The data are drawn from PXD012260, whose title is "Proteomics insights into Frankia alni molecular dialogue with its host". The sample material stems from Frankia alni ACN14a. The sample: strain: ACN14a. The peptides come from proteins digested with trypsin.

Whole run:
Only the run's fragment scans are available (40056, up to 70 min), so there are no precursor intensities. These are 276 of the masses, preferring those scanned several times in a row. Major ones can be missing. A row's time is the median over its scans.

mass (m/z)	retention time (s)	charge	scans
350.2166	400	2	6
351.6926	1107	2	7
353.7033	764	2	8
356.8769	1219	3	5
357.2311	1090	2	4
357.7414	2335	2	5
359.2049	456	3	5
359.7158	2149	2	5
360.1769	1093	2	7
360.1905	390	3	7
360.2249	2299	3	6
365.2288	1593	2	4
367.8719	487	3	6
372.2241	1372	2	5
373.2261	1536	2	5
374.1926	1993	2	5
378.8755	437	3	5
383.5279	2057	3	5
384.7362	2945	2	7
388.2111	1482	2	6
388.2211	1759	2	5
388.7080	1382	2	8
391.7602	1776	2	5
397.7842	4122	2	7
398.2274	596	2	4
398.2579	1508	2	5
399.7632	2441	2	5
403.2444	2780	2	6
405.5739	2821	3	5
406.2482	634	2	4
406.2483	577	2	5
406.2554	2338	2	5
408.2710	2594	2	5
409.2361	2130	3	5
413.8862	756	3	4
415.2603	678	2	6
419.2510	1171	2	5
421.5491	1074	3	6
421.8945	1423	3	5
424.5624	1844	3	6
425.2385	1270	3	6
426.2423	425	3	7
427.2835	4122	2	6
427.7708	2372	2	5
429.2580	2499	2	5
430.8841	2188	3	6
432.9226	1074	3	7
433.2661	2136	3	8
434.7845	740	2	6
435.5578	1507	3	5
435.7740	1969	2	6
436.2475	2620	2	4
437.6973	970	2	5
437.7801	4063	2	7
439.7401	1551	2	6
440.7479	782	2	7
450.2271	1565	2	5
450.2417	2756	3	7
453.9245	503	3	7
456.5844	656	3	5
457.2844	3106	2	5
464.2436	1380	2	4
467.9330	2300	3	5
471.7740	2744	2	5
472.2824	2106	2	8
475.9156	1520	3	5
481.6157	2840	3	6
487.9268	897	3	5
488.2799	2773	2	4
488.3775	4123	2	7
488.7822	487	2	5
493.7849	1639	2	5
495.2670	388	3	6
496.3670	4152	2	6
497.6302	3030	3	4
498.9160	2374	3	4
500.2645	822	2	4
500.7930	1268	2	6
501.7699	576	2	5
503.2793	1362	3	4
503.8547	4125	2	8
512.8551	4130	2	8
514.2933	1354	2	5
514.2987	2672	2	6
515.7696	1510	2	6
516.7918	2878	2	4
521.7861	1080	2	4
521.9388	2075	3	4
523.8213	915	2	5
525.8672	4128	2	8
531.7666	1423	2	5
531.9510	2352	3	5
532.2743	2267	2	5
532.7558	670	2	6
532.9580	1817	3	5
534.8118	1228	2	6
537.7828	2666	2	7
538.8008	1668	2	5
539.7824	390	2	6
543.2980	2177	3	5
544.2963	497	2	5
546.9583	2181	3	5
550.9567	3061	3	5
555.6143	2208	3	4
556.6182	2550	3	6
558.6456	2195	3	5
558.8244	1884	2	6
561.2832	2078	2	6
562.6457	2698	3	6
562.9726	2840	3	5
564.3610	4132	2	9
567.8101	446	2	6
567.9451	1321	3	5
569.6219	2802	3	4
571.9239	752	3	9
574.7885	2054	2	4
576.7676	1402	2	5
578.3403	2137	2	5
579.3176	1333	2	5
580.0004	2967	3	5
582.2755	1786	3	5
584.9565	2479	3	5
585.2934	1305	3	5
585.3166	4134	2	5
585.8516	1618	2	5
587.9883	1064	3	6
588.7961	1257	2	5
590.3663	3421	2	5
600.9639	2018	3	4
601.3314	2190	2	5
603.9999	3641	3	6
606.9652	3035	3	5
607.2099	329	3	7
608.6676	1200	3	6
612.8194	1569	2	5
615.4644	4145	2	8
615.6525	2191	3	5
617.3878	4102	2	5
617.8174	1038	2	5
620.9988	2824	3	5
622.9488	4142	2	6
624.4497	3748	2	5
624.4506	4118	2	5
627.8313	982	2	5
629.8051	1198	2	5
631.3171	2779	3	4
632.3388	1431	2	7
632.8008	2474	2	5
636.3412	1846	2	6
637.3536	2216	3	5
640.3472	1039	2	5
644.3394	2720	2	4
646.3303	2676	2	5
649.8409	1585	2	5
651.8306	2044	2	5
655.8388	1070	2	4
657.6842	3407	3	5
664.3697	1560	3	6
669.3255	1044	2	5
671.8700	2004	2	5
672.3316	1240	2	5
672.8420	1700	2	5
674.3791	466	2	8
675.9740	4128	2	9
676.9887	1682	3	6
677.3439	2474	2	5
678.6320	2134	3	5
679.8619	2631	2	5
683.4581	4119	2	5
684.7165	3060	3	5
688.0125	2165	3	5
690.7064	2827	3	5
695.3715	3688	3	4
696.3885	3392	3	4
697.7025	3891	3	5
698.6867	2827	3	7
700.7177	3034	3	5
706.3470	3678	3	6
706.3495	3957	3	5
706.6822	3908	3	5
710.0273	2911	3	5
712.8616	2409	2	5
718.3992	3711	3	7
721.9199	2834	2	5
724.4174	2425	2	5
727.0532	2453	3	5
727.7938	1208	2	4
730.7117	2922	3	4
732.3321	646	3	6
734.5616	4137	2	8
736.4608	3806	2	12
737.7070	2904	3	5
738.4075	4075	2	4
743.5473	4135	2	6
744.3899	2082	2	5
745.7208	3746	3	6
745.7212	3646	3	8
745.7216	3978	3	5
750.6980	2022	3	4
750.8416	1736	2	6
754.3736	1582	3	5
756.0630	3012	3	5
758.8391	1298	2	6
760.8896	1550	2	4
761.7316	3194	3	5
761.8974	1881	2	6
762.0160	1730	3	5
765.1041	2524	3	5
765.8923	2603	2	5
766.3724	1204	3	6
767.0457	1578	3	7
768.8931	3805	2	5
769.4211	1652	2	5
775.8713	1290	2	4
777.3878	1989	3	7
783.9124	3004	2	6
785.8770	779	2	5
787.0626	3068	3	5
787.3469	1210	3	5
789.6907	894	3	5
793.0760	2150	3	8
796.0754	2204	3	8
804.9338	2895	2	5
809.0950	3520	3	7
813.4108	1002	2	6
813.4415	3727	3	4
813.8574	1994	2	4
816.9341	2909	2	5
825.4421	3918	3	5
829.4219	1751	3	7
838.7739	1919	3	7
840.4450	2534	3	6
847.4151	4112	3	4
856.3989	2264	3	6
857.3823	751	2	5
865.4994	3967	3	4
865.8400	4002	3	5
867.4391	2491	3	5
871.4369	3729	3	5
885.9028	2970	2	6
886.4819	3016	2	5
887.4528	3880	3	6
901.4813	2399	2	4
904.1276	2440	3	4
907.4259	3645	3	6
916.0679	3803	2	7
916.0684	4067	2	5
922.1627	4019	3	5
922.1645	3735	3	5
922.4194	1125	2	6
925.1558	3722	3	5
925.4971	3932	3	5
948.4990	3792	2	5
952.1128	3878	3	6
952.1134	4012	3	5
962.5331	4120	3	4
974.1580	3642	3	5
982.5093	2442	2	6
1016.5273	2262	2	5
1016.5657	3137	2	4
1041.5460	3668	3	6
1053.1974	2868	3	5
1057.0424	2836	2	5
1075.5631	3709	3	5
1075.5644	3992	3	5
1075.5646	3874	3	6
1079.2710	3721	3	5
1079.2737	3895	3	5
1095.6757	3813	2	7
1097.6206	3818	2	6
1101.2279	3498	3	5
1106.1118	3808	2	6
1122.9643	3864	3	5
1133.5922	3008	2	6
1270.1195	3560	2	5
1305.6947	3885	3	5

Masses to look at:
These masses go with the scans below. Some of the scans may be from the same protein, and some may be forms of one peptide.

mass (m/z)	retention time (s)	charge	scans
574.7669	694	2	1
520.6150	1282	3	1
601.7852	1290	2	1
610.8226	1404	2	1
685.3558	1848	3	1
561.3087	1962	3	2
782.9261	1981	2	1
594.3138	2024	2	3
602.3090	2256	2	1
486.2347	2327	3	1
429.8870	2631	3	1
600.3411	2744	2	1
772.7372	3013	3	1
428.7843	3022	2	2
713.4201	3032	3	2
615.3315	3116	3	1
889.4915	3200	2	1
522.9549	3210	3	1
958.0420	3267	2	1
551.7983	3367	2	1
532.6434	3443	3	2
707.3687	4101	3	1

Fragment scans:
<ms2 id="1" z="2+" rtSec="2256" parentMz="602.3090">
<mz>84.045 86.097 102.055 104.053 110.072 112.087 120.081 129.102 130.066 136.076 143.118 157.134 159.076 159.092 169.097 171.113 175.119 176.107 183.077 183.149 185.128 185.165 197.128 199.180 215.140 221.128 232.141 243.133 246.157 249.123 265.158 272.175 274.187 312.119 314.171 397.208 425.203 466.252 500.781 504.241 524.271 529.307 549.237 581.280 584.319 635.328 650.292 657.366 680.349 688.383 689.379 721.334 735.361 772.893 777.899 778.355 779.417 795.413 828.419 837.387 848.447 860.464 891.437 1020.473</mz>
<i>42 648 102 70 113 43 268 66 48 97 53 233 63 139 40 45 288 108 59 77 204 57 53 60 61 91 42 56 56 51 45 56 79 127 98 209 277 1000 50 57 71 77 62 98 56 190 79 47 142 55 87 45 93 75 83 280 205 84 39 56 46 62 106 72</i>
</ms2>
Labelled peaks: {"y1 +R": 175.119, "y4 +PGH": 466.252, "y5 +D": 581.280, "y6 +V": 680.349, "y7 +V": 779.417, "b2 +(-17.03)-QA": 183.077, "b3 +E": 312.119, "b4 +I": 425.203, "b5 +V": 524.271, "b7-NH3": 721.334, "a1": 84.045, "a4": 397.208, "internal-EI-CO": 215.140, "internal-EI": 243.133, "internal-AEI": 314.171, "immonium L/I": 86.097, "immonium E": 102.055, "immonium H": 110.072, "immonium R-NH3": 112.087}
Assignment: (-17.03)-QAEIVVDPGHR
ID confidence: almost certain, 99%
From: Mycothiol acetyltransferase (mshD, Q0RS64)

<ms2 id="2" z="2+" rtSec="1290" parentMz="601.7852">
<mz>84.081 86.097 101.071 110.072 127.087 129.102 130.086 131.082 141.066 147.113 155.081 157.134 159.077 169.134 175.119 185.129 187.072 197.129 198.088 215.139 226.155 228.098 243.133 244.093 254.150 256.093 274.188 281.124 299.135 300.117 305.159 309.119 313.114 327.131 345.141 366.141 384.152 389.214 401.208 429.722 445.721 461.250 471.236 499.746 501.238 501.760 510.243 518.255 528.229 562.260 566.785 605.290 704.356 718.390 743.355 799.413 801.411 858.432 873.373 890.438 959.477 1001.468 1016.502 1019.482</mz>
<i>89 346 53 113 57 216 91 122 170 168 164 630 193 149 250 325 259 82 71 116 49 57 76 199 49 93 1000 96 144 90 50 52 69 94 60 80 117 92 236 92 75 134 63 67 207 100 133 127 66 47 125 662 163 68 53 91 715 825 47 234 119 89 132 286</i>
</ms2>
Labelled peaks: {"y1 +R": 175.119, "y2 +V": 274.188, "y3 +D": 389.214, "y4 +E": 518.255, "y5 +S": 605.290, "y6 +V": 704.356, "y7 +P": 801.411, "y7++": 401.208, "y8 +G": 858.432, "y8++": 429.722, "y9 +T": 959.477, "y10 +G": 1016.502, "b2 +AD": 187.072, "b3 +G": 244.093, "b4 +T": 345.141, "y9-H2O++": 471.236, "y10-H2O++": 499.746, "b4-H2O": 327.131, "b5-H2O": 384.152, "a2": 159.077, "internal-GP-CO": 127.087, "internal-GP": 155.081, "internal-PV-CO": 169.134, "internal-PV": 197.129, "internal-GPV": 254.150, "internal-PVSED": 528.229}
Assignment: ADGTGPVSEDVR
ID confidence: almost certain, 99%
From: Mycothiol acetyltransferase (mshD, Q0RS64)
Probably mixed in: ALEGDKEWGAK (2+), giving y1 147.113, b2 185.129, y4 461.250, y6 718.390, b7 743.355, y8 890.438, y9 1019.482

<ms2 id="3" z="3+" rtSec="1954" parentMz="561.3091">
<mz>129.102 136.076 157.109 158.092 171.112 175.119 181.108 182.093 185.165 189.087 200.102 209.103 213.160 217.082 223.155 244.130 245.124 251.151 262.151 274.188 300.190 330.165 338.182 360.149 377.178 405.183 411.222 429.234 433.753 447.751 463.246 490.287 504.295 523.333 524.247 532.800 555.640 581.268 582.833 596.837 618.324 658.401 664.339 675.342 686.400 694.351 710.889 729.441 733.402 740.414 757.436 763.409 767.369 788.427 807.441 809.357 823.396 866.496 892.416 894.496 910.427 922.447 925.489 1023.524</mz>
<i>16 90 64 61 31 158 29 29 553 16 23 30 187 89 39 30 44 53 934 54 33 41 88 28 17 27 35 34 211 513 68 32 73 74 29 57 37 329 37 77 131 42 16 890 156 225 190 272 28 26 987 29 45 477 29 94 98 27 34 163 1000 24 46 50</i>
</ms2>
Labelled peaks: {"y1 +R": 175.119, "y2 +S": 262.151, "y3 +D": 377.178, "y6 +GAL": 618.324, "y7 +G": 675.342, "y8 +L": 788.427, "y9 +H": 925.489, "y9++": 463.246, "y15++": 763.409, "b5": 523.333, "b6 +Y": 686.400, "b7 +A": 757.436, "b8 +H": 894.496, "b8++": 447.751, "b9++ +L": 504.295, "b10++ +G": 532.800, "b12++ +GA": 596.837, "b14++ +LD": 710.889, "y1-H2O": 157.109, "y1-NH3": 158.092, "y2-NH3": 245.124, "y3-NH3": 360.149, "b7-NH3": 740.414, "a6": 658.401, "a7": 729.441, "a8": 866.496, "internal-LG": 171.112, "internal-AH-CO": 181.108, "internal-AH": 209.103, "internal-HL-CO": 223.155, "internal-HL": 251.151, "immonium Y": 136.076}
Assignment: RPIVGYAHLGGALDSR
ID confidence: almost certain, 99%
From: Mycothiol acetyltransferase (mshD, Q0RS64)
Probably mixed in: VISELGGEYR (2+), giving b2 213.160, b3 300.190, y2 338.182, b4 429.234, y4 524.247, y5 581.268, y6 694.351, y7 823.396, y8 910.427

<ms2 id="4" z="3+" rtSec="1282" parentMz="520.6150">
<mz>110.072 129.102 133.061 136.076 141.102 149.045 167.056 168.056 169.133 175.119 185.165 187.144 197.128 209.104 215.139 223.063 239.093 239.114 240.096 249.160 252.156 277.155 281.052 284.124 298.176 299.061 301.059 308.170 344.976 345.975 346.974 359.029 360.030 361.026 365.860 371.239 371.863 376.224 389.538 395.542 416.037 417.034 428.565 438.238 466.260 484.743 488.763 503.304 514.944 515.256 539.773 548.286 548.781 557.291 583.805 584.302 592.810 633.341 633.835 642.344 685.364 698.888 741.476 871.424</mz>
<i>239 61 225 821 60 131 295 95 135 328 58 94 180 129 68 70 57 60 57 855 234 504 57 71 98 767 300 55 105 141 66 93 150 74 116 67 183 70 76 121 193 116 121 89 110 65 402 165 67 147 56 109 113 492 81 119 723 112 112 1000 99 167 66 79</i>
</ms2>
Labelled peaks: {"y1 +R": 175.119, "y4 +TAR": 503.304, "y4++": 252.156, "y8++": 438.238, "y9++ +T": 488.763, "y10++ +H": 557.291, "y11++ +A": 592.810, "y11+++": 395.542, "y12++ +V": 642.344, "y12+++": 428.565, "y13++ +L": 698.888, "y13+++": 466.260, "b2 +YL": 277.155, "b3 +V": 376.224, "b6 +AHT": 685.364, "y10-H2O++": 548.286, "y10-NH3++": 548.781, "y11-H2O++": 583.805, "y11-NH3++": 584.302, "y12-H2O++": 633.341, "y12-NH3++": 633.835, "a2": 249.160, "parent-NH3+++": 514.944, "internal-TL-CO": 187.144, "internal-TL-H2O": 197.128, "internal-AH": 209.104, "internal-TL": 215.139, "internal-HT": 239.114, "internal-VAH": 308.170, "immonium H": 110.072, "immonium Y": 136.076}
Assignment: YLVAHTLSGDTARR
ID confidence: almost certain, 99%
From: Pyruvate kinase (pykA, Q0RH54)

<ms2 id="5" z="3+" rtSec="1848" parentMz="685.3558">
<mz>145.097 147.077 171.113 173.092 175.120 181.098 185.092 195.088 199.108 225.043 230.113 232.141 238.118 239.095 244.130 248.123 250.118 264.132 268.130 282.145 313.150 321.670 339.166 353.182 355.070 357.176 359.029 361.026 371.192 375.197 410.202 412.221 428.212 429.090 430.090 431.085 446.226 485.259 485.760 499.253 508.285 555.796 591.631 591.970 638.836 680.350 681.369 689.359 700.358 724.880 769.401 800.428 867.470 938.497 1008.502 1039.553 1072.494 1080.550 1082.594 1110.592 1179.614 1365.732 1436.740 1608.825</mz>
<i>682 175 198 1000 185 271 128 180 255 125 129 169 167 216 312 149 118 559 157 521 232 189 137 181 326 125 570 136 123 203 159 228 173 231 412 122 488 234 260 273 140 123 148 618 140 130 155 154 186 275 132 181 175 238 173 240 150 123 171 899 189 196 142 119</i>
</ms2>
Labelled peaks: {"y2 +AG": 147.077, "y3 +T": 248.123, "y5 +PT": 446.226, "b2 +TA": 173.092, "b3 +A": 244.130, "b8": 800.428, "b11 +PAA": 1039.553, "b12 +A": 1110.592, "b12++": 555.796, "b17++": 769.401, "b18 +A": 1608.825, "y3-H2O": 230.113, "y5-H2O": 428.212, "y6-H2O": 499.253, "b4-H2O": 313.150, "b5-H2O": 412.221, "b14-H2O++": 638.836, "b15-H2O++": 689.359, "b16-H2O++": 724.880, "a2": 145.097, "a12": 1082.594, "internal-APST": 357.176, "internal-APTT": 371.192}
Assignment: TAASVVDRPAAAPSTAAAPTTAG
ID confidence: highly likely, 90%
From: Cobalt transporter (FRAAL5024, Q0RFS7)

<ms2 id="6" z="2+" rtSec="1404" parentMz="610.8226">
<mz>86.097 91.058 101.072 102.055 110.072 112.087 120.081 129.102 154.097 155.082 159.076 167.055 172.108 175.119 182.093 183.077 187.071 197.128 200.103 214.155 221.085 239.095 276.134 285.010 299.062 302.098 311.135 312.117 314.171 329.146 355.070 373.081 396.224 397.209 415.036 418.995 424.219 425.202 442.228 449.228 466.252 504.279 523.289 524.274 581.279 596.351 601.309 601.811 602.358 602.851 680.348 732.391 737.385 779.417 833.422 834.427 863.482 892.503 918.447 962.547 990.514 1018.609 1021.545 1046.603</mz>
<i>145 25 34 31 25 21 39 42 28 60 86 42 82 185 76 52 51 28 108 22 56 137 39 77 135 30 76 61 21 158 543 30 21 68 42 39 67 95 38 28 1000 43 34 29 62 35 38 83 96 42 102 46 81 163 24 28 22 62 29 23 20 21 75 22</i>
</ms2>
Compared with scan 1, the neutral mass is about 17.03 Da heavier. The peaks in common include that scan's y1, y4, y5, y6 and y7. Moved by the same mass: scan 1's b2 to 200.103, b3 to 329.146, b4 to 442.228.
Labelled peaks: {"y1 +R": 175.119, "y4 +PGH": 466.252, "y5 +D": 581.279, "y6 +V": 680.348, "y7 +V": 779.417, "y8 +I": 892.503, "y9 +E": 1021.545, "b2 +QA": 200.103, "b3 +E": 329.146, "b4 +I": 442.228, "y4-NH3": 449.228, "b2-H2O": 182.093, "b2-NH3": 183.077, "b3-H2O": 311.135, "b3-NH3": 312.117, "b4-H2O": 424.219, "b4-NH3": 425.202, "b5-H2O": 523.289, "b5-NH3": 524.274, "b7-H2O": 737.385, "a1": 101.072, "a2": 172.108, "internal-PG": 155.082, "internal-AEI": 314.171, "immonium L/I": 86.097, "immonium E": 102.055, "immonium H": 110.072, "immonium R-NH3": 112.087}
Assignment: QAEIVVDPGHR
ID confidence: almost certain, 99%
From: Mycothiol acetyltransferase (mshD, Q0RS64)

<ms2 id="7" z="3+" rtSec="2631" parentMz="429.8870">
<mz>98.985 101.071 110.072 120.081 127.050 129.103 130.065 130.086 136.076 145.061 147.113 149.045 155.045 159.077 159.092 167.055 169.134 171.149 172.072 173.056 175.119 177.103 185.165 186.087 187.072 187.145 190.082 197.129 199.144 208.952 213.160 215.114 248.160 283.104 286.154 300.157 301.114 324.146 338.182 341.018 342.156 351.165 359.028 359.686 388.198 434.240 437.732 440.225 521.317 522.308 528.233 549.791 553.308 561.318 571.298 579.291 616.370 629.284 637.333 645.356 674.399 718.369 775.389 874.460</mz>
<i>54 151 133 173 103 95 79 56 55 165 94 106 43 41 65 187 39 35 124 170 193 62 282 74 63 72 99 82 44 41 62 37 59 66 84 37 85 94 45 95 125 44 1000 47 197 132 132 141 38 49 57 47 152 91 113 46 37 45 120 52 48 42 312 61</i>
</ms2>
Labelled peaks: {"y1 +K": 147.113, "y2 +T": 248.160, "y3 +W": 434.240, "y4 +H": 571.298, "y4++": 286.154, "y5 +F": 718.369, "y5++": 359.686, "y6 +G": 775.389, "y6++": 388.198, "y7 +V": 874.460, "y7++": 437.732, "b2 +DG": 173.056, "b3 +Q": 301.114, "y1-H2O": 129.103, "y1-NH3": 130.086, "y9-NH3++": 549.791, "b2-H2O": 155.045, "b3-H2O": 283.104, "a2": 145.061, "internal-GFH": 342.156, "internal-GFHW": 528.233, "immonium Q": 101.071, "immonium H": 110.072, "immonium F": 120.081, "immonium W": 159.092}
Assignment: DGQLVGFHWTK
ID confidence: almost certain, 99%
From: Mycothiol acetyltransferase (mshD, Q0RS64)

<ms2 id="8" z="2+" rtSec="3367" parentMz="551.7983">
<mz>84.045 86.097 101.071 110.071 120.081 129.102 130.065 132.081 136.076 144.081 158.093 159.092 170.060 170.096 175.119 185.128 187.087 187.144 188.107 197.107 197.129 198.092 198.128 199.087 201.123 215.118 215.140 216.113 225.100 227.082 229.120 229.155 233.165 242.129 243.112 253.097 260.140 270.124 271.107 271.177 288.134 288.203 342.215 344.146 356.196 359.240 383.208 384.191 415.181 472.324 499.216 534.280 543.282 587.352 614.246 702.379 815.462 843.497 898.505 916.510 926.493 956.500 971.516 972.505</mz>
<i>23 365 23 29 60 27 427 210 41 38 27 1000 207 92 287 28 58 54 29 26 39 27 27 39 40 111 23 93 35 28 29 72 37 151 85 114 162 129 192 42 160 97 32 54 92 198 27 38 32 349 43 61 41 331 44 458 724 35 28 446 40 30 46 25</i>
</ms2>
Labelled peaks: {"y1 +R": 175.119, "y2 +L": 288.203, "y3 +A": 359.240, "y4 +L": 472.324, "y5 +D": 587.352, "y6 +D": 702.379, "y7 +L": 815.462, "y8 +T": 916.510, "b2 +WT": 288.134, "y1-NH3": 158.093, "y2-NH3": 271.177, "y3-NH3": 342.215, "y8-H2O": 898.505, "b2-H2O": 270.124, "b3-H2O": 383.208, "a2": 260.140, "parent-NH3++": 543.282, "internal-LA": 185.128, "internal-TL-CO": 187.144, "internal-TL-H2O": 197.129, "internal-LD-CO": 201.123, "internal-TL": 215.140, "internal-LD": 229.120, "internal-LDD": 344.146, "internal-DDLA": 415.181, "immonium L/I": 86.097, "immonium W": 159.092}
Assignment: WTLDDLALR
ID confidence: almost certain, 99%
From: Mycothiol acetyltransferase (mshD, Q0RS64)

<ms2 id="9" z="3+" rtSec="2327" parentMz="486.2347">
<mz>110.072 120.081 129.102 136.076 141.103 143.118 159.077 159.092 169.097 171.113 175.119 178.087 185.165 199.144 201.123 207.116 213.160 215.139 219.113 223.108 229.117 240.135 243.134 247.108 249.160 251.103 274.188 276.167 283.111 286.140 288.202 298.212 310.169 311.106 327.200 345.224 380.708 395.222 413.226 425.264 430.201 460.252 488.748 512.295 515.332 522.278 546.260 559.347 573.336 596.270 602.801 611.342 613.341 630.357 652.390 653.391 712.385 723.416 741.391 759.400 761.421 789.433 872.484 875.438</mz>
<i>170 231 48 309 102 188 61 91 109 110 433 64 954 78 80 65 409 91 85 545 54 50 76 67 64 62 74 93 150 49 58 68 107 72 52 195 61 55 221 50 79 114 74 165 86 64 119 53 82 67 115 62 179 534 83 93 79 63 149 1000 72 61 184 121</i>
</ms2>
Labelled peaks: {"y1 +R": 175.119, "y2 +T": 276.167, "y3 +H": 413.226, "y3++": 207.116, "y4 +V": 512.295, "y5 +T": 613.341, "y6++ +F": 380.708, "y7 +D": 875.438, "b2 +M(+15.99)Y": 311.106, "b2-CH4SO": 247.108, "a2": 283.111, "internal-GLD": 286.140, "immonium H": 110.072, "immonium F": 120.081, "immonium Y": 136.076}
Assignment: M(+15.99)YTGLDFTVHTR
ID confidence: almost certain, 99%
From: Mycothiol acetyltransferase (mshD, Q0RS64)
Probably mixed in: VLEGLDAVR (2+), giving b2 213.160, y2 274.188, y3 345.224, y4 460.252, y5 573.336, y6 630.357, y7 759.400, y8 872.484

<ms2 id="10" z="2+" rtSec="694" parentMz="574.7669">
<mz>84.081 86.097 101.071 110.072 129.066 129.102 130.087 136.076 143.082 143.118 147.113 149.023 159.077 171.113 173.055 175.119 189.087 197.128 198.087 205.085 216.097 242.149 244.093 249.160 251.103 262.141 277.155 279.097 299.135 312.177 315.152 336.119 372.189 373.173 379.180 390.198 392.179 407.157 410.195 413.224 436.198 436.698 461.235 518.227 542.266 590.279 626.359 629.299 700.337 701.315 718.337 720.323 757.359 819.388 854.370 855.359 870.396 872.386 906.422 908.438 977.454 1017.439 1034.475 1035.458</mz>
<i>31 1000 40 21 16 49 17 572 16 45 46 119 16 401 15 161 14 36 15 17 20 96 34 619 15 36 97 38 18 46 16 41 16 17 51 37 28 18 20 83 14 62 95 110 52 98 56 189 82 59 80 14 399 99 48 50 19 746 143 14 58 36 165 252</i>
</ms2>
Labelled peaks: {"y1 +R": 175.119, "y2 +H": 312.177, "y3 +T": 413.224, "y4 +E": 542.266, "y5 +S": 629.299, "y5++": 315.152, "y6 +A": 700.337, "y7 +G": 757.359, "y7++": 379.180, "y8 +D": 872.386, "y8++": 436.698, "y9 +Y": 1035.458, "y9++": 518.227, "b2 +IY": 277.155, "b3 +D": 392.179, "y8-H2O": 854.370, "y8-NH3": 855.359, "y9-H2O": 1017.439, "a2": 249.160, "internal-GA-CO": 101.071, "internal-GA": 129.066, "internal-AS": 159.077, "internal-DG": 173.055, "internal-GAS-H2O": 198.087, "internal-GAS": 216.097, "internal-DGA": 244.093, "internal-YD-CO": 251.103, "internal-YD": 279.097, "internal-YDG": 336.119, "internal-YDGA": 407.157, "immonium L/I": 86.097, "immonium H": 110.072, "immonium Y": 136.076}
Assignment: IYDGASETHR
ID confidence: highly likely, 90%
From: Acyl-CoA dehydrogenase (FRAAL4882, Q0RG66)

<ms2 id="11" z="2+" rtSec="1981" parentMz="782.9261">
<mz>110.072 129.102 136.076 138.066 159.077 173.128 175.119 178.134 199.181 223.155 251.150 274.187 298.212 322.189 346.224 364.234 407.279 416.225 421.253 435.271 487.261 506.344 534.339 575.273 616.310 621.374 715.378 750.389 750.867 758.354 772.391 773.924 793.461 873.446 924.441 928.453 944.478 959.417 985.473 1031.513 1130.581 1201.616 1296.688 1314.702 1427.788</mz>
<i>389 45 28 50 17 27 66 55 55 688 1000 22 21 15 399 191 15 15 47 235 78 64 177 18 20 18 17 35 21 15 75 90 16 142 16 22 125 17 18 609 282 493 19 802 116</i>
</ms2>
Labelled peaks: {"y1 +R": 175.119, "y4 +SGP": 416.225, "y5 +A": 487.261, "y6 +E": 616.310, "y7 +V": 715.378, "y8 +G": 772.391, "y9 +T": 873.446, "y10 +A": 944.478, "y11 +S": 1031.513, "y12 +V": 1130.581, "y13 +A": 1201.616, "y14 +L": 1314.702, "y15 +L": 1427.788, "b2 +HL": 251.150, "b3 +L": 364.234, "b4 +A": 435.271, "b5 +V": 534.339, "b6 +S": 621.374, "b8 +AT": 793.461, "y14-H2O": 1296.688, "b3-H2O": 346.224, "a2": 223.155, "a4": 407.279, "a5": 506.344, "parent-H2O++": 773.924, "internal-SA": 159.077, "internal-LLA": 298.212, "immonium H": 110.072}
Assignment: HLLAVSATGVEASGPR
ID confidence: almost certain, 99%
From: Mycothiol acetyltransferase (mshD, Q0RS64)

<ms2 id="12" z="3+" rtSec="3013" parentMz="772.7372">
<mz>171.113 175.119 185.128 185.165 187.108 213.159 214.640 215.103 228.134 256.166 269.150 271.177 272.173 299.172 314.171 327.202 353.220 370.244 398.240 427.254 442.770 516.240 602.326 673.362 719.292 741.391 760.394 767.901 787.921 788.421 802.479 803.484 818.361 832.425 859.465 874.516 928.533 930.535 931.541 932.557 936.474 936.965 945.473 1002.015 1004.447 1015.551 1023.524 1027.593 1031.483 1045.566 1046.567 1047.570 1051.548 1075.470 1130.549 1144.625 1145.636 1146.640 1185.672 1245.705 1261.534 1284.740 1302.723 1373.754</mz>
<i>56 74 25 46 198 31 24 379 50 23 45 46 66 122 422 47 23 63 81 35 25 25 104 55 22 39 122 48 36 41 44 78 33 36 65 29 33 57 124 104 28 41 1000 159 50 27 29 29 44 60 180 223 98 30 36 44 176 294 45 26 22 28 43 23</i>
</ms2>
Labelled peaks: {"y1 +R": 175.119, "y6": 602.326, "y7 +A": 673.362, "y8 +S": 760.394, "y9 +V": 859.465, "y11 +GV": 1015.551, "y15++": 767.901, "y16++ +E": 832.425, "y18++ +PE": 945.473, "y19++ +I": 1002.015, "y20++ +V": 1051.548, "b2 +DV": 215.103, "b3 +V": 314.171, "b4 +I": 427.254, "y2-NH3": 271.177, "y18-H2O++": 936.474, "y18-NH3++": 936.965, "a2": 187.108, "internal-AL": 185.128, "internal-VI-CO": 185.165, "internal-VI": 213.159, "internal-AGV": 228.134, "internal-GVV": 256.166, "internal-AGVV": 327.202}
Assignment: DVVIPEEERYAGVVSAGGEALR
ID confidence: highly likely, 90%
From: Acyl-CoA dehydrogenase (FRAAL4882, Q0RG66)

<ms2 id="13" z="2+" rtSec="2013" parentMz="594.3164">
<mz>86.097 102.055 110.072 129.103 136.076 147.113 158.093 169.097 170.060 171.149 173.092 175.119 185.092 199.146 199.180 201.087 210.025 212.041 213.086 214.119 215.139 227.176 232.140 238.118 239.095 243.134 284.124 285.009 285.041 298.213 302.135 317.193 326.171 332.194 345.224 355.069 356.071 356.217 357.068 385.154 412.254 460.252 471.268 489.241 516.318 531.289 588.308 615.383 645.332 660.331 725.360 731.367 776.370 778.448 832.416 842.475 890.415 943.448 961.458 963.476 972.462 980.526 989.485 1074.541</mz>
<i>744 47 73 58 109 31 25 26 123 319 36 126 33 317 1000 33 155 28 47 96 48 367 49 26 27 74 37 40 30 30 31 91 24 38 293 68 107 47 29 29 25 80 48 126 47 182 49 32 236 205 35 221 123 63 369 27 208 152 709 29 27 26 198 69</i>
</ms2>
Labelled peaks: {"y1 +R": 175.119, "y2 +G": 232.140, "y3 +L": 345.224, "y4 +D": 460.252, "y5 +A": 531.289, "y6 +E": 660.331, "y7 +A": 731.367, "y8 +T": 832.416, "y9 +E": 961.458, "y10 +I": 1074.541, "b2 +II": 227.176, "b3 +E": 356.217, "y1-NH3": 158.093, "y9-H2O": 943.448, "a2": 199.180, "internal-TA": 173.092, "internal-AE": 201.087, "internal-IE-CO": 215.139, "internal-IE": 243.134, "internal-ETA-H2O": 284.124, "internal-ETA": 302.135, "immonium L/I": 86.097, "immonium E": 102.055}
Assignment: IIETAEADLGR
ID confidence: almost certain, 99%
From: Pyruvate kinase (pykA, Q0RH54)
Probably mixed in: VVVNMGVGDAAR (2+), giving b2 199.146, b3 298.213, y3 317.193, b4 412.254, y5 489.241, y6 588.308, y7 645.332, y8 776.370, y9 890.415, y10 989.485

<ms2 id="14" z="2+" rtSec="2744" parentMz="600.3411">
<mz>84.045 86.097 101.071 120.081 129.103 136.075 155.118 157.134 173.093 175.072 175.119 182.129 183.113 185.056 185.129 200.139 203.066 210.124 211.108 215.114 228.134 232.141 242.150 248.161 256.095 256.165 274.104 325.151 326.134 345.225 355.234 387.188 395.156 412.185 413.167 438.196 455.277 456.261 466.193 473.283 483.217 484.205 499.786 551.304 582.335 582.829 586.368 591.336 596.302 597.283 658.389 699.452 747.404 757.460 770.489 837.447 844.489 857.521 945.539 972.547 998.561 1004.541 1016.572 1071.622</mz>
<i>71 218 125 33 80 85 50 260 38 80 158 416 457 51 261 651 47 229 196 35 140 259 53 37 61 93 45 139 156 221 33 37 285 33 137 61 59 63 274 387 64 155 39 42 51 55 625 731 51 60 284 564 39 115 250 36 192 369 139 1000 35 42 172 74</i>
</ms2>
Labelled peaks: {"y1 +R": 175.119, "y2 +G": 232.141, "y3 +I": 345.225, "y4 +Q": 473.283, "y5 +L": 586.368, "y6 +L": 699.452, "y7 +A": 770.489, "y8 +S": 857.521, "y9 +D": 972.547, "y10 +V": 1071.622, "b2 +QV": 228.134, "y2-NH3": 215.114, "y4-H2O": 455.277, "y4-NH3": 456.261, "b2-H2O": 210.124, "b2-NH3": 211.108, "b3-H2O": 325.151, "b3-NH3": 326.134, "b4-H2O": 412.185, "b4-NH3": 413.167, "b5-H2O": 483.217, "b5-NH3": 484.205, "b6-H2O": 596.302, "b6-NH3": 597.283, "b8-H2O": 837.447, "a1": 101.071, "a2": 200.139, "parent-H2O++": 591.336, "internal-AL-CO": 157.134, "internal-DS-CO": 175.072, "internal-DS-H2O": 185.056, "internal-AL": 185.129, "internal-DS": 203.066, "internal-LQ": 242.150, "internal-DSA-H2O": 256.095, "internal-DSA": 274.104, "internal-LLQ": 355.234, "internal-DSAL": 387.188, "immonium Q-NH3": 84.045, "immonium L/I": 86.097}
Assignment: QVDSALLQIGR
ID confidence: almost certain, 99%
From: Pyruvate kinase (pykA, Q0RH54)

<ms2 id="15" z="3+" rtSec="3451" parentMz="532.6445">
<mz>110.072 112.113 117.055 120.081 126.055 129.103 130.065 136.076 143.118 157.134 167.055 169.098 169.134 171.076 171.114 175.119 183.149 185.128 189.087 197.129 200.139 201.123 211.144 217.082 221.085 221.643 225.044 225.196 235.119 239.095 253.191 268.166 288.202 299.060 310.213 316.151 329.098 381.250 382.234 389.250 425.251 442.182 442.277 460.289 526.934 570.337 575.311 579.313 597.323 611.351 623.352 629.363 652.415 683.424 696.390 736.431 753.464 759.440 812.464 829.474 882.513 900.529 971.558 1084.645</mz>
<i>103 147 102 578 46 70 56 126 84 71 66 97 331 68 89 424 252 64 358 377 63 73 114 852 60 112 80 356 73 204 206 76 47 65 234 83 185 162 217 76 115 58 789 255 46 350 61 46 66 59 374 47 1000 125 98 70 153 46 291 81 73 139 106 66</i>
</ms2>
Labelled peaks: {"y1 +R": 175.119, "y4 +PAV": 442.277, "y4++": 221.643, "y6 +PI": 652.415, "y7 +T": 753.464, "y8 +F": 900.529, "y9 +A": 971.558, "y10 +L": 1084.645, "b2 +SE": 217.082, "b3 +V": 316.151, "b7": 696.390, "y4-NH3": 425.251, "y7-NH3": 736.431, "y8-H2O": 882.513, "a2": 189.087, "internal-AV-CO": 143.118, "internal-LA-CO": 157.134, "internal-PA": 169.098, "internal-VP-CO": 169.134, "internal-AV": 171.114, "internal-PI-CO": 183.149, "internal-LA": 185.128, "internal-VP": 197.129, "internal-PI": 211.144, "internal-PAV": 268.166, "internal-PVL": 310.213, "internal-PVLA": 381.250, "internal-PVLAFT": 629.363, "immonium F": 120.081}
Assignment: SEVPVLAFTPIPAVR
ID confidence: almost certain, 99%
From: Pyruvate kinase (pykA, Q0RH54)

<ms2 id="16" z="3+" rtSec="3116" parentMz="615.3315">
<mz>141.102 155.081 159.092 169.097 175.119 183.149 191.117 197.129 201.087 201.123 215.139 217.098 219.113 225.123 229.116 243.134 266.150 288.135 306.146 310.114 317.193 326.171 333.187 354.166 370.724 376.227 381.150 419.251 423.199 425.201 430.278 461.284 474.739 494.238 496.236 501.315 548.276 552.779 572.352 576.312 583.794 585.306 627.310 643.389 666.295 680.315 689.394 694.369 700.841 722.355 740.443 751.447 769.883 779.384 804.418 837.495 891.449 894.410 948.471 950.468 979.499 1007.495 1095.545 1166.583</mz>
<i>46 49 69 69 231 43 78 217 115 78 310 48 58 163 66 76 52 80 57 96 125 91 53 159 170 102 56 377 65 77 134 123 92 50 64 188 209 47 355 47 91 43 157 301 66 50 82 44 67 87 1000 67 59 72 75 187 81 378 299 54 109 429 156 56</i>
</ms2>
Labelled peaks: {"y1 +R": 175.119, "y3 +AA": 317.193, "y4 +L": 430.278, "y5 +A": 501.315, "y6 +A": 572.352, "y7 +A": 643.389, "y8 +P": 740.443, "y8++": 370.724, "y9 +P": 837.495, "y9++": 419.251, "b2 +LD": 229.116, "b5 +VWA": 585.306, "b7 +HG": 779.384, "b8 +D": 894.410, "b9 +L": 1007.495, "b10++ +P": 552.779, "a2": 201.123, "a9": 979.499, "internal-PA-CO": 141.102, "internal-PA": 169.097, "internal-PPA": 266.150, "internal-HGD": 310.114, "internal-DLP": 326.171, "internal-AHGD": 381.150, "internal-HGDL": 423.199, "immonium W": 159.092}
Assignment: LDVWAHGDLPPAAALAAR
ID confidence: almost certain, 99%
From: Mycothiol acetyltransferase (mshD, Q0RS64)
Probably mixed in: ELEAFSAFGSDLDKASR (3+), giving b2 243.134, y3 333.187, y4 461.284, y5 576.312, y6 689.394, y7 804.418, y8 891.449, y9 948.471, y10 1095.545, y11 1166.583

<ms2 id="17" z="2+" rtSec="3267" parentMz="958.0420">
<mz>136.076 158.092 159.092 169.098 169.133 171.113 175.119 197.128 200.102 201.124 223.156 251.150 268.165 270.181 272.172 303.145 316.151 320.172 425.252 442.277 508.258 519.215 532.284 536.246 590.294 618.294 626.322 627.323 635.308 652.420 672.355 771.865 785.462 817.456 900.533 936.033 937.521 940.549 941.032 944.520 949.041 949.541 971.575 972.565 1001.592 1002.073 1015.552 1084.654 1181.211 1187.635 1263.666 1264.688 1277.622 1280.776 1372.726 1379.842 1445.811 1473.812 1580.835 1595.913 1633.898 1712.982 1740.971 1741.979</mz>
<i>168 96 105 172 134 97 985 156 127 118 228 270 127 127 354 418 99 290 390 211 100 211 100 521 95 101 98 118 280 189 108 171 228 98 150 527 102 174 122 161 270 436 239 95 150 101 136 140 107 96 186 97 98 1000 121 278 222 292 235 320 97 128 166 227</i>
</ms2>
Compared with scan 15, the neutral mass is about 319.16 Da heavier. Shared peaks include that scan's y1, y4, y6, y8, y9 and y10. Shifted by that mass: that scan's b2 to 536.246 (b4 here), b3 to 635.308 (b5 here), b7 to 1015.552 (b9 here).
Labelled peaks: {"y1 +R": 175.119, "y4 +PAV": 442.277, "y6 +PI": 652.420, "y8 +FT": 900.533, "y9 +A": 971.575, "y10 +L": 1084.654, "y12 +PV": 1280.776, "y13 +V": 1379.842, "y15 +SE": 1595.913, "b2 +YR": 320.172, "b4 +SE": 536.246, "b5 +V": 635.308, "b8 +PVL": 944.520, "b9 +A": 1015.552, "b11 +FT": 1263.666, "b13 +PI": 1473.812, "b16 +PAV": 1740.971, "y1-NH3": 158.092, "y4-NH3": 425.252, "b2-NH3": 303.145, "b4-NH3": 519.215, "b5-NH3": 618.294, "b12-NH3++": 672.355, "a13": 1445.811, "a16": 1712.982, "parent-H2O++": 949.041, "parent-NH3++": 949.541, "internal-PA": 169.098, "internal-VP-CO": 169.133, "internal-AV": 171.113, "internal-VP": 197.128, "internal-PAV": 268.165, "internal-SEV": 316.151, "immonium Y": 136.076, "b16 iso1": 1741.979}
Assignment: YRSEVPVLAFTPIPAVR
ID confidence: almost certain, 99%
From: Pyruvate kinase (pykA, Q0RH54)

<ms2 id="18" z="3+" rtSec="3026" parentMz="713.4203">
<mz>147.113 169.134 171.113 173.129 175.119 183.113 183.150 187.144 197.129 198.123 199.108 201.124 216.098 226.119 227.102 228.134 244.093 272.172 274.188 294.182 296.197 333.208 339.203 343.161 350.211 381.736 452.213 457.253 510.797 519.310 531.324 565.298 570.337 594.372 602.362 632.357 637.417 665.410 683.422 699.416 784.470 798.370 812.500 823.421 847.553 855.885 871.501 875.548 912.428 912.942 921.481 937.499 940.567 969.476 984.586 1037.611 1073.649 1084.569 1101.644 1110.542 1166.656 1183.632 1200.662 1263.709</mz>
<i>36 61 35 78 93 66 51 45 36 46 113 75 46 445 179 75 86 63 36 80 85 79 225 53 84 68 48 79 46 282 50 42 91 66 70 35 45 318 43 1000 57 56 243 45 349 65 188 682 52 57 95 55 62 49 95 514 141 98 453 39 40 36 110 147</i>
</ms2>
Labelled peaks: {"y1 +R": 175.119, "y2 +V": 274.188, "y5 +GVT": 531.324, "y6 +A": 602.362, "y7 +P": 699.416, "y7++": 350.211, "y8 +L": 812.500, "y9 +Q": 940.567, "y10 +P": 1037.611, "y10++": 519.310, "y11 +E": 1166.656, "y12 +P": 1263.709, "y12++": 632.357, "b6": 594.372, "b7 +A": 665.410, "b7++": 333.208, "b8++ +P": 381.736, "b9 +L": 875.548, "b11 +PE": 1101.644, "y10-NH3++": 510.797, "a7": 637.417, "a9": 847.553, "a11": 1073.649, "internal-LG": 171.113, "internal-VT-CO": 173.129, "internal-VT-H2O": 183.113, "internal-PQ-CO": 198.123, "internal-PE-CO": 199.108, "internal-VT": 201.124, "internal-PQ": 226.119, "internal-PE": 227.102, "internal-GAV": 228.134, "internal-PQL": 339.203, "internal-PEPQ": 452.213, "internal-PEPQL": 565.298}
Assignment: RPLGAVAPLPEPQLPAGVTVR
ID confidence: almost certain, 99%
From: Mycothiol acetyltransferase (mshD, Q0RS64)

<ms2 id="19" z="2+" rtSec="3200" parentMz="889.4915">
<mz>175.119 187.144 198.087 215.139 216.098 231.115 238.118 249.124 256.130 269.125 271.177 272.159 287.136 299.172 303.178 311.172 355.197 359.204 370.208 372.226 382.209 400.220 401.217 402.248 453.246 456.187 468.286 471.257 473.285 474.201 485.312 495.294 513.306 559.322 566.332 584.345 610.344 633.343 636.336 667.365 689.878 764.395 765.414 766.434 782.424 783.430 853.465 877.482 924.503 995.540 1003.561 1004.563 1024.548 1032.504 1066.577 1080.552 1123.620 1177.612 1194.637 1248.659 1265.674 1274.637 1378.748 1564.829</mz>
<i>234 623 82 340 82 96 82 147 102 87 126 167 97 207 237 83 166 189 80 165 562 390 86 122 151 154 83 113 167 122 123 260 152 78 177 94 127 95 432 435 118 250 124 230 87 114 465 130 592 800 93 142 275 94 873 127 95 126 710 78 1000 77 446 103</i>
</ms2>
Labelled peaks: {"y1 +R": 175.119, "y3 +GA": 303.178, "y4 +V": 402.248, "y5 +A": 473.285, "y6 +H": 610.344, "y7 +G": 667.365, "y8 +V": 766.434, "y9 +S": 853.465, "y10 +A": 924.503, "y11 +A": 995.540, "y12 +A": 1066.577, "y13 +Q": 1194.637, "y14 +A": 1265.674, "y14++": 633.343, "y15 +I": 1378.748, "y15++": 689.878, "y18++ +GGA": 782.424, "b2 +TL": 215.139, "b3 +G": 272.159, "b5 +GA": 400.220, "b6 +I": 513.306, "b7 +A": 584.345, "b9 +QA": 783.430, "y13-NH3": 1177.612, "b4-H2O": 311.172, "b5-H2O": 382.209, "b6-H2O": 495.294, "b7-H2O": 566.332, "a2": 187.144, "a5": 372.226, "a6": 485.312, "internal-LGGA": 299.172}
Assignment: TLGGAIAQAAASVGHAVGAR
ID confidence: almost certain, 99%
From: Pyruvate kinase (pykA, Q0RH54)
Probably mixed in: TLGEPSAVFLGAPGTYAK (2+), giving y6 636.336, y8 764.395, y9 877.482, y10 1024.548, y11 1123.620

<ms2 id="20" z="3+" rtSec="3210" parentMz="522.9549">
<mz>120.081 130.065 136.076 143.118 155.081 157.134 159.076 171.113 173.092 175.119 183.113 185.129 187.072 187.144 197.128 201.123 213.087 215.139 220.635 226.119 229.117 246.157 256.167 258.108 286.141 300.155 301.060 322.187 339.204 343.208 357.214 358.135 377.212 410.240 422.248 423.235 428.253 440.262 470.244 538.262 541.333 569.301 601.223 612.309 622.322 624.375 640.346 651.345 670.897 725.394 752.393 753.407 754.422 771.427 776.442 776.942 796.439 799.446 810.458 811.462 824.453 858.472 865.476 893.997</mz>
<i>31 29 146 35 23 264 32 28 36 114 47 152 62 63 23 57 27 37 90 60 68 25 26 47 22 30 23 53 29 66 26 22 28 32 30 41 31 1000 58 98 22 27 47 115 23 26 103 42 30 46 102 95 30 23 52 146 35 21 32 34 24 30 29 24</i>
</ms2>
Labelled peaks: {"y1 +R": 175.119, "y2 +A": 246.157, "y3 +P": 343.208, "y4 +P": 440.262, "y4++": 220.635, "y6 +GD": 612.309, "y7 +L": 725.394, "y8 +A": 796.439, "b2 +AL": 185.129, "b3 +A": 256.167, "b4 +T": 357.214, "b5 +A": 428.253, "b6 +L": 541.333, "b8 +TE": 771.427, "y4-NH3": 423.235, "y5-NH3": 538.262, "b4-H2O": 339.204, "b5-H2O": 410.240, "b7-H2O": 624.375, "b8-H2O": 753.407, "b9-H2O": 824.453, "a2": 157.134, "internal-LG-CO": 143.118, "internal-AT-H2O": 155.081, "internal-LG": 171.113, "internal-AT": 173.092, "internal-LT-CO": 187.144, "internal-LT-H2O": 197.128, "internal-DP": 213.087, "internal-LT": 215.139, "internal-LGD": 286.141}
Assignment: ALATALTEALGDPPAR
ID confidence: almost certain, 99%
From: Mycothiol acetyltransferase (mshD, Q0RS64)

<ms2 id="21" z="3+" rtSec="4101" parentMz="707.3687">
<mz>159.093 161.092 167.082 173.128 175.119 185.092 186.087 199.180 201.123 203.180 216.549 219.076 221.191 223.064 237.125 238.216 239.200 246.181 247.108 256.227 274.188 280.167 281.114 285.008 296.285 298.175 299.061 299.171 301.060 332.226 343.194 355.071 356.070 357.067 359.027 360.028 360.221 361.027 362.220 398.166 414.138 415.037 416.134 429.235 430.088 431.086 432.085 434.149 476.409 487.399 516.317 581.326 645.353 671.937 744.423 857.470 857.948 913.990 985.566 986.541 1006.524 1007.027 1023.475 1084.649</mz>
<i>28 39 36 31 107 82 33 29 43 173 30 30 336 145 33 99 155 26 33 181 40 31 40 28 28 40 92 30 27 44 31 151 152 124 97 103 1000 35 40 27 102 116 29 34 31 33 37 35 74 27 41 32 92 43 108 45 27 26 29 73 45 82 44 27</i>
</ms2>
Labelled peaks: no assignments
Assignment: unidentified

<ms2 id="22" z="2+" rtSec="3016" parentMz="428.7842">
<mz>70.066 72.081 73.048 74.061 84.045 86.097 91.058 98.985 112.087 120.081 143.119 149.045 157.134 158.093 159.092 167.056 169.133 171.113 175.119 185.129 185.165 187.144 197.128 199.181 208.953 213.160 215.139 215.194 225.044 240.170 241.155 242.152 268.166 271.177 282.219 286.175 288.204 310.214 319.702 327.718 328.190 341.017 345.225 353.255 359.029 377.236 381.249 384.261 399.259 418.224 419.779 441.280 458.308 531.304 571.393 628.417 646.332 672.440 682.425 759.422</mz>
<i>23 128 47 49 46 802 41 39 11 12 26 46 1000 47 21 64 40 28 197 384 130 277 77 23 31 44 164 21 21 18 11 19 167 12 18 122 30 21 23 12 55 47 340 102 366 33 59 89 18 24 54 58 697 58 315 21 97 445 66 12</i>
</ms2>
Labelled peaks: {"y1 +R": 175.119, "y2 +L": 288.204, "y3 +G": 345.225, "y4 +I": 458.308, "y5 +L": 571.393, "y6 +T": 672.440, "b2 +AL": 185.129, "b3 +T": 286.175, "b4 +L": 399.259, "y1-NH3": 158.093, "y2-NH3": 271.177, "y4-NH3": 441.280, "y6-H2O++": 327.718, "y7-H2O++": 384.261, "b3-H2O": 268.166, "b4-H2O": 381.249, "a2": 157.134, "parent-H2O++": 419.779, "internal-IG-CO": 143.119, "internal-IG": 171.113, "internal-LT-CO": 187.144, "internal-LT-H2O": 197.128, "internal-LT": 215.139, "immonium T": 74.061, "immonium L/I": 86.097, "immonium R-NH3": 112.087}
Assignment: ALTLIGLR
ID confidence: almost certain, 99%
From: Mycothiol acetyltransferase (mshD, Q0RS64)

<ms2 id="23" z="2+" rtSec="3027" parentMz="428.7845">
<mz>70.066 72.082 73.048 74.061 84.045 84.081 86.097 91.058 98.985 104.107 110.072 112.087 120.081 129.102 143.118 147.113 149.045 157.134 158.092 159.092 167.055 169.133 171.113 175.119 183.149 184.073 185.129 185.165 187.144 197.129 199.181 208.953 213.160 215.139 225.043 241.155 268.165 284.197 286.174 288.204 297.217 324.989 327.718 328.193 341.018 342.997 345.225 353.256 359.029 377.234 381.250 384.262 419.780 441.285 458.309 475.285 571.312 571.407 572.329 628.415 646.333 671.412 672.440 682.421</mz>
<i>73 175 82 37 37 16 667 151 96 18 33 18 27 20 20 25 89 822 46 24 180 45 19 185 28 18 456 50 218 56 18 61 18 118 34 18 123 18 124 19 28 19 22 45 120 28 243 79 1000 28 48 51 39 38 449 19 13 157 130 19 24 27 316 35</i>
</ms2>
The same precursor as scan 22 and at about the same time. Recurring here: that scan's b2, b3, y1, y2, y3, y4 and y6.
Labelled peaks: {"y1 +R": 175.119, "y2 +L": 288.204, "y3 +G": 345.225, "y4 +I": 458.309, "y6 +TL": 672.440, "b2 +AL": 185.129, "b3 +T": 286.174, "y1-NH3": 158.092, "y4-NH3": 441.285, "y6-H2O++": 327.718, "y7-H2O++": 384.262, "b3-H2O": 268.165, "b4-H2O": 381.250, "a2": 157.134, "parent-H2O++": 419.780, "internal-IG-CO": 143.118, "internal-IG": 171.113, "internal-LT-CO": 187.144, "internal-LT-H2O": 197.129, "internal-LT": 215.139, "internal-LIG": 284.197, "immonium T": 74.061, "immonium L/I": 86.097, "immonium R-NH3": 112.087}
Assignment: ALTLIGLR
ID confidence: almost certain, 99%
From: Mycothiol acetyltransferase (mshD, Q0RS64)

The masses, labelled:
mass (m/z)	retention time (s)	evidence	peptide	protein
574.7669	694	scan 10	IYDGASETHR	Acyl-CoA dehydrogenase (Q0RG66)
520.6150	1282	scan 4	YLVAHTLSGDTARR	pykA
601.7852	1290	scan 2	ADGTGPVSEDVR	mshD
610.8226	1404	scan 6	QAEIVVDPGHR	mshD
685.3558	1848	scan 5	TAASVVDRPAAAPSTAAAPTTAG	Cobalt transporter (Q0RFS7)
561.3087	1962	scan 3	RPIVGYAHLGGALDSR	mshD
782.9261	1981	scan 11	HLLAVSATGVEASGPR	mshD
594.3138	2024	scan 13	IIETAEADLGR	pykA
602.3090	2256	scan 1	(-17.03)-QAEIVVDPGHR	mshD
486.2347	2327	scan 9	M(+15.99)YTGLDFTVHTR	mshD
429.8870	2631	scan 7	DGQLVGFHWTK	mshD
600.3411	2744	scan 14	QVDSALLQIGR	pykA
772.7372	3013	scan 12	DVVIPEEERYAGVVSAGGEALR	Acyl-CoA dehydrogenase (Q0RG66)
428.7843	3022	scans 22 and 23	ALTLIGLR	mshD
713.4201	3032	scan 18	RPLGAVAPLPEPQLPAGVTVR	mshD
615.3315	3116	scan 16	LDVWAHGDLPPAAALAAR	mshD
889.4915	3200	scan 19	TLGGAIAQAAASVGHAVGAR	pykA
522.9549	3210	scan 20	ALATALTEALGDPPAR	mshD
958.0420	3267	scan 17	YRSEVPVLAFTPIPAVR	pykA
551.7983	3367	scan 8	WTLDDLALR	mshD
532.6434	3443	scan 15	SEVPVLAFTPIPAVR	pykA
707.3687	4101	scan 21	unknown	-

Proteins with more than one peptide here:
- Scans 1, 2, 3, 6, 7, 8, 9, 11, 16, 18, 20, 22 and 23: 11 peptides of Mycothiol acetyltransferase (mshD, Q0RS64). These scans cover residues 38-49, 63-105, 112-145, 159-179, 207-215, 232-242, 279-286 and 310-321 of its 333 residues.
- Scans 4, 13, 14, 15, 17 and 19: 6 peptides of Pyruvate kinase (pykA, Q0RH54). These scans cover residues 331-341, 351-384, 388-404 and 430-440 of its 473 residues.
- Scans 10 and 12: 2 peptides of Acyl-CoA dehydrogenase (FRAAL4882, Q0RG66). These scans cover residues 24-45 and 373-382 of its 404 residues.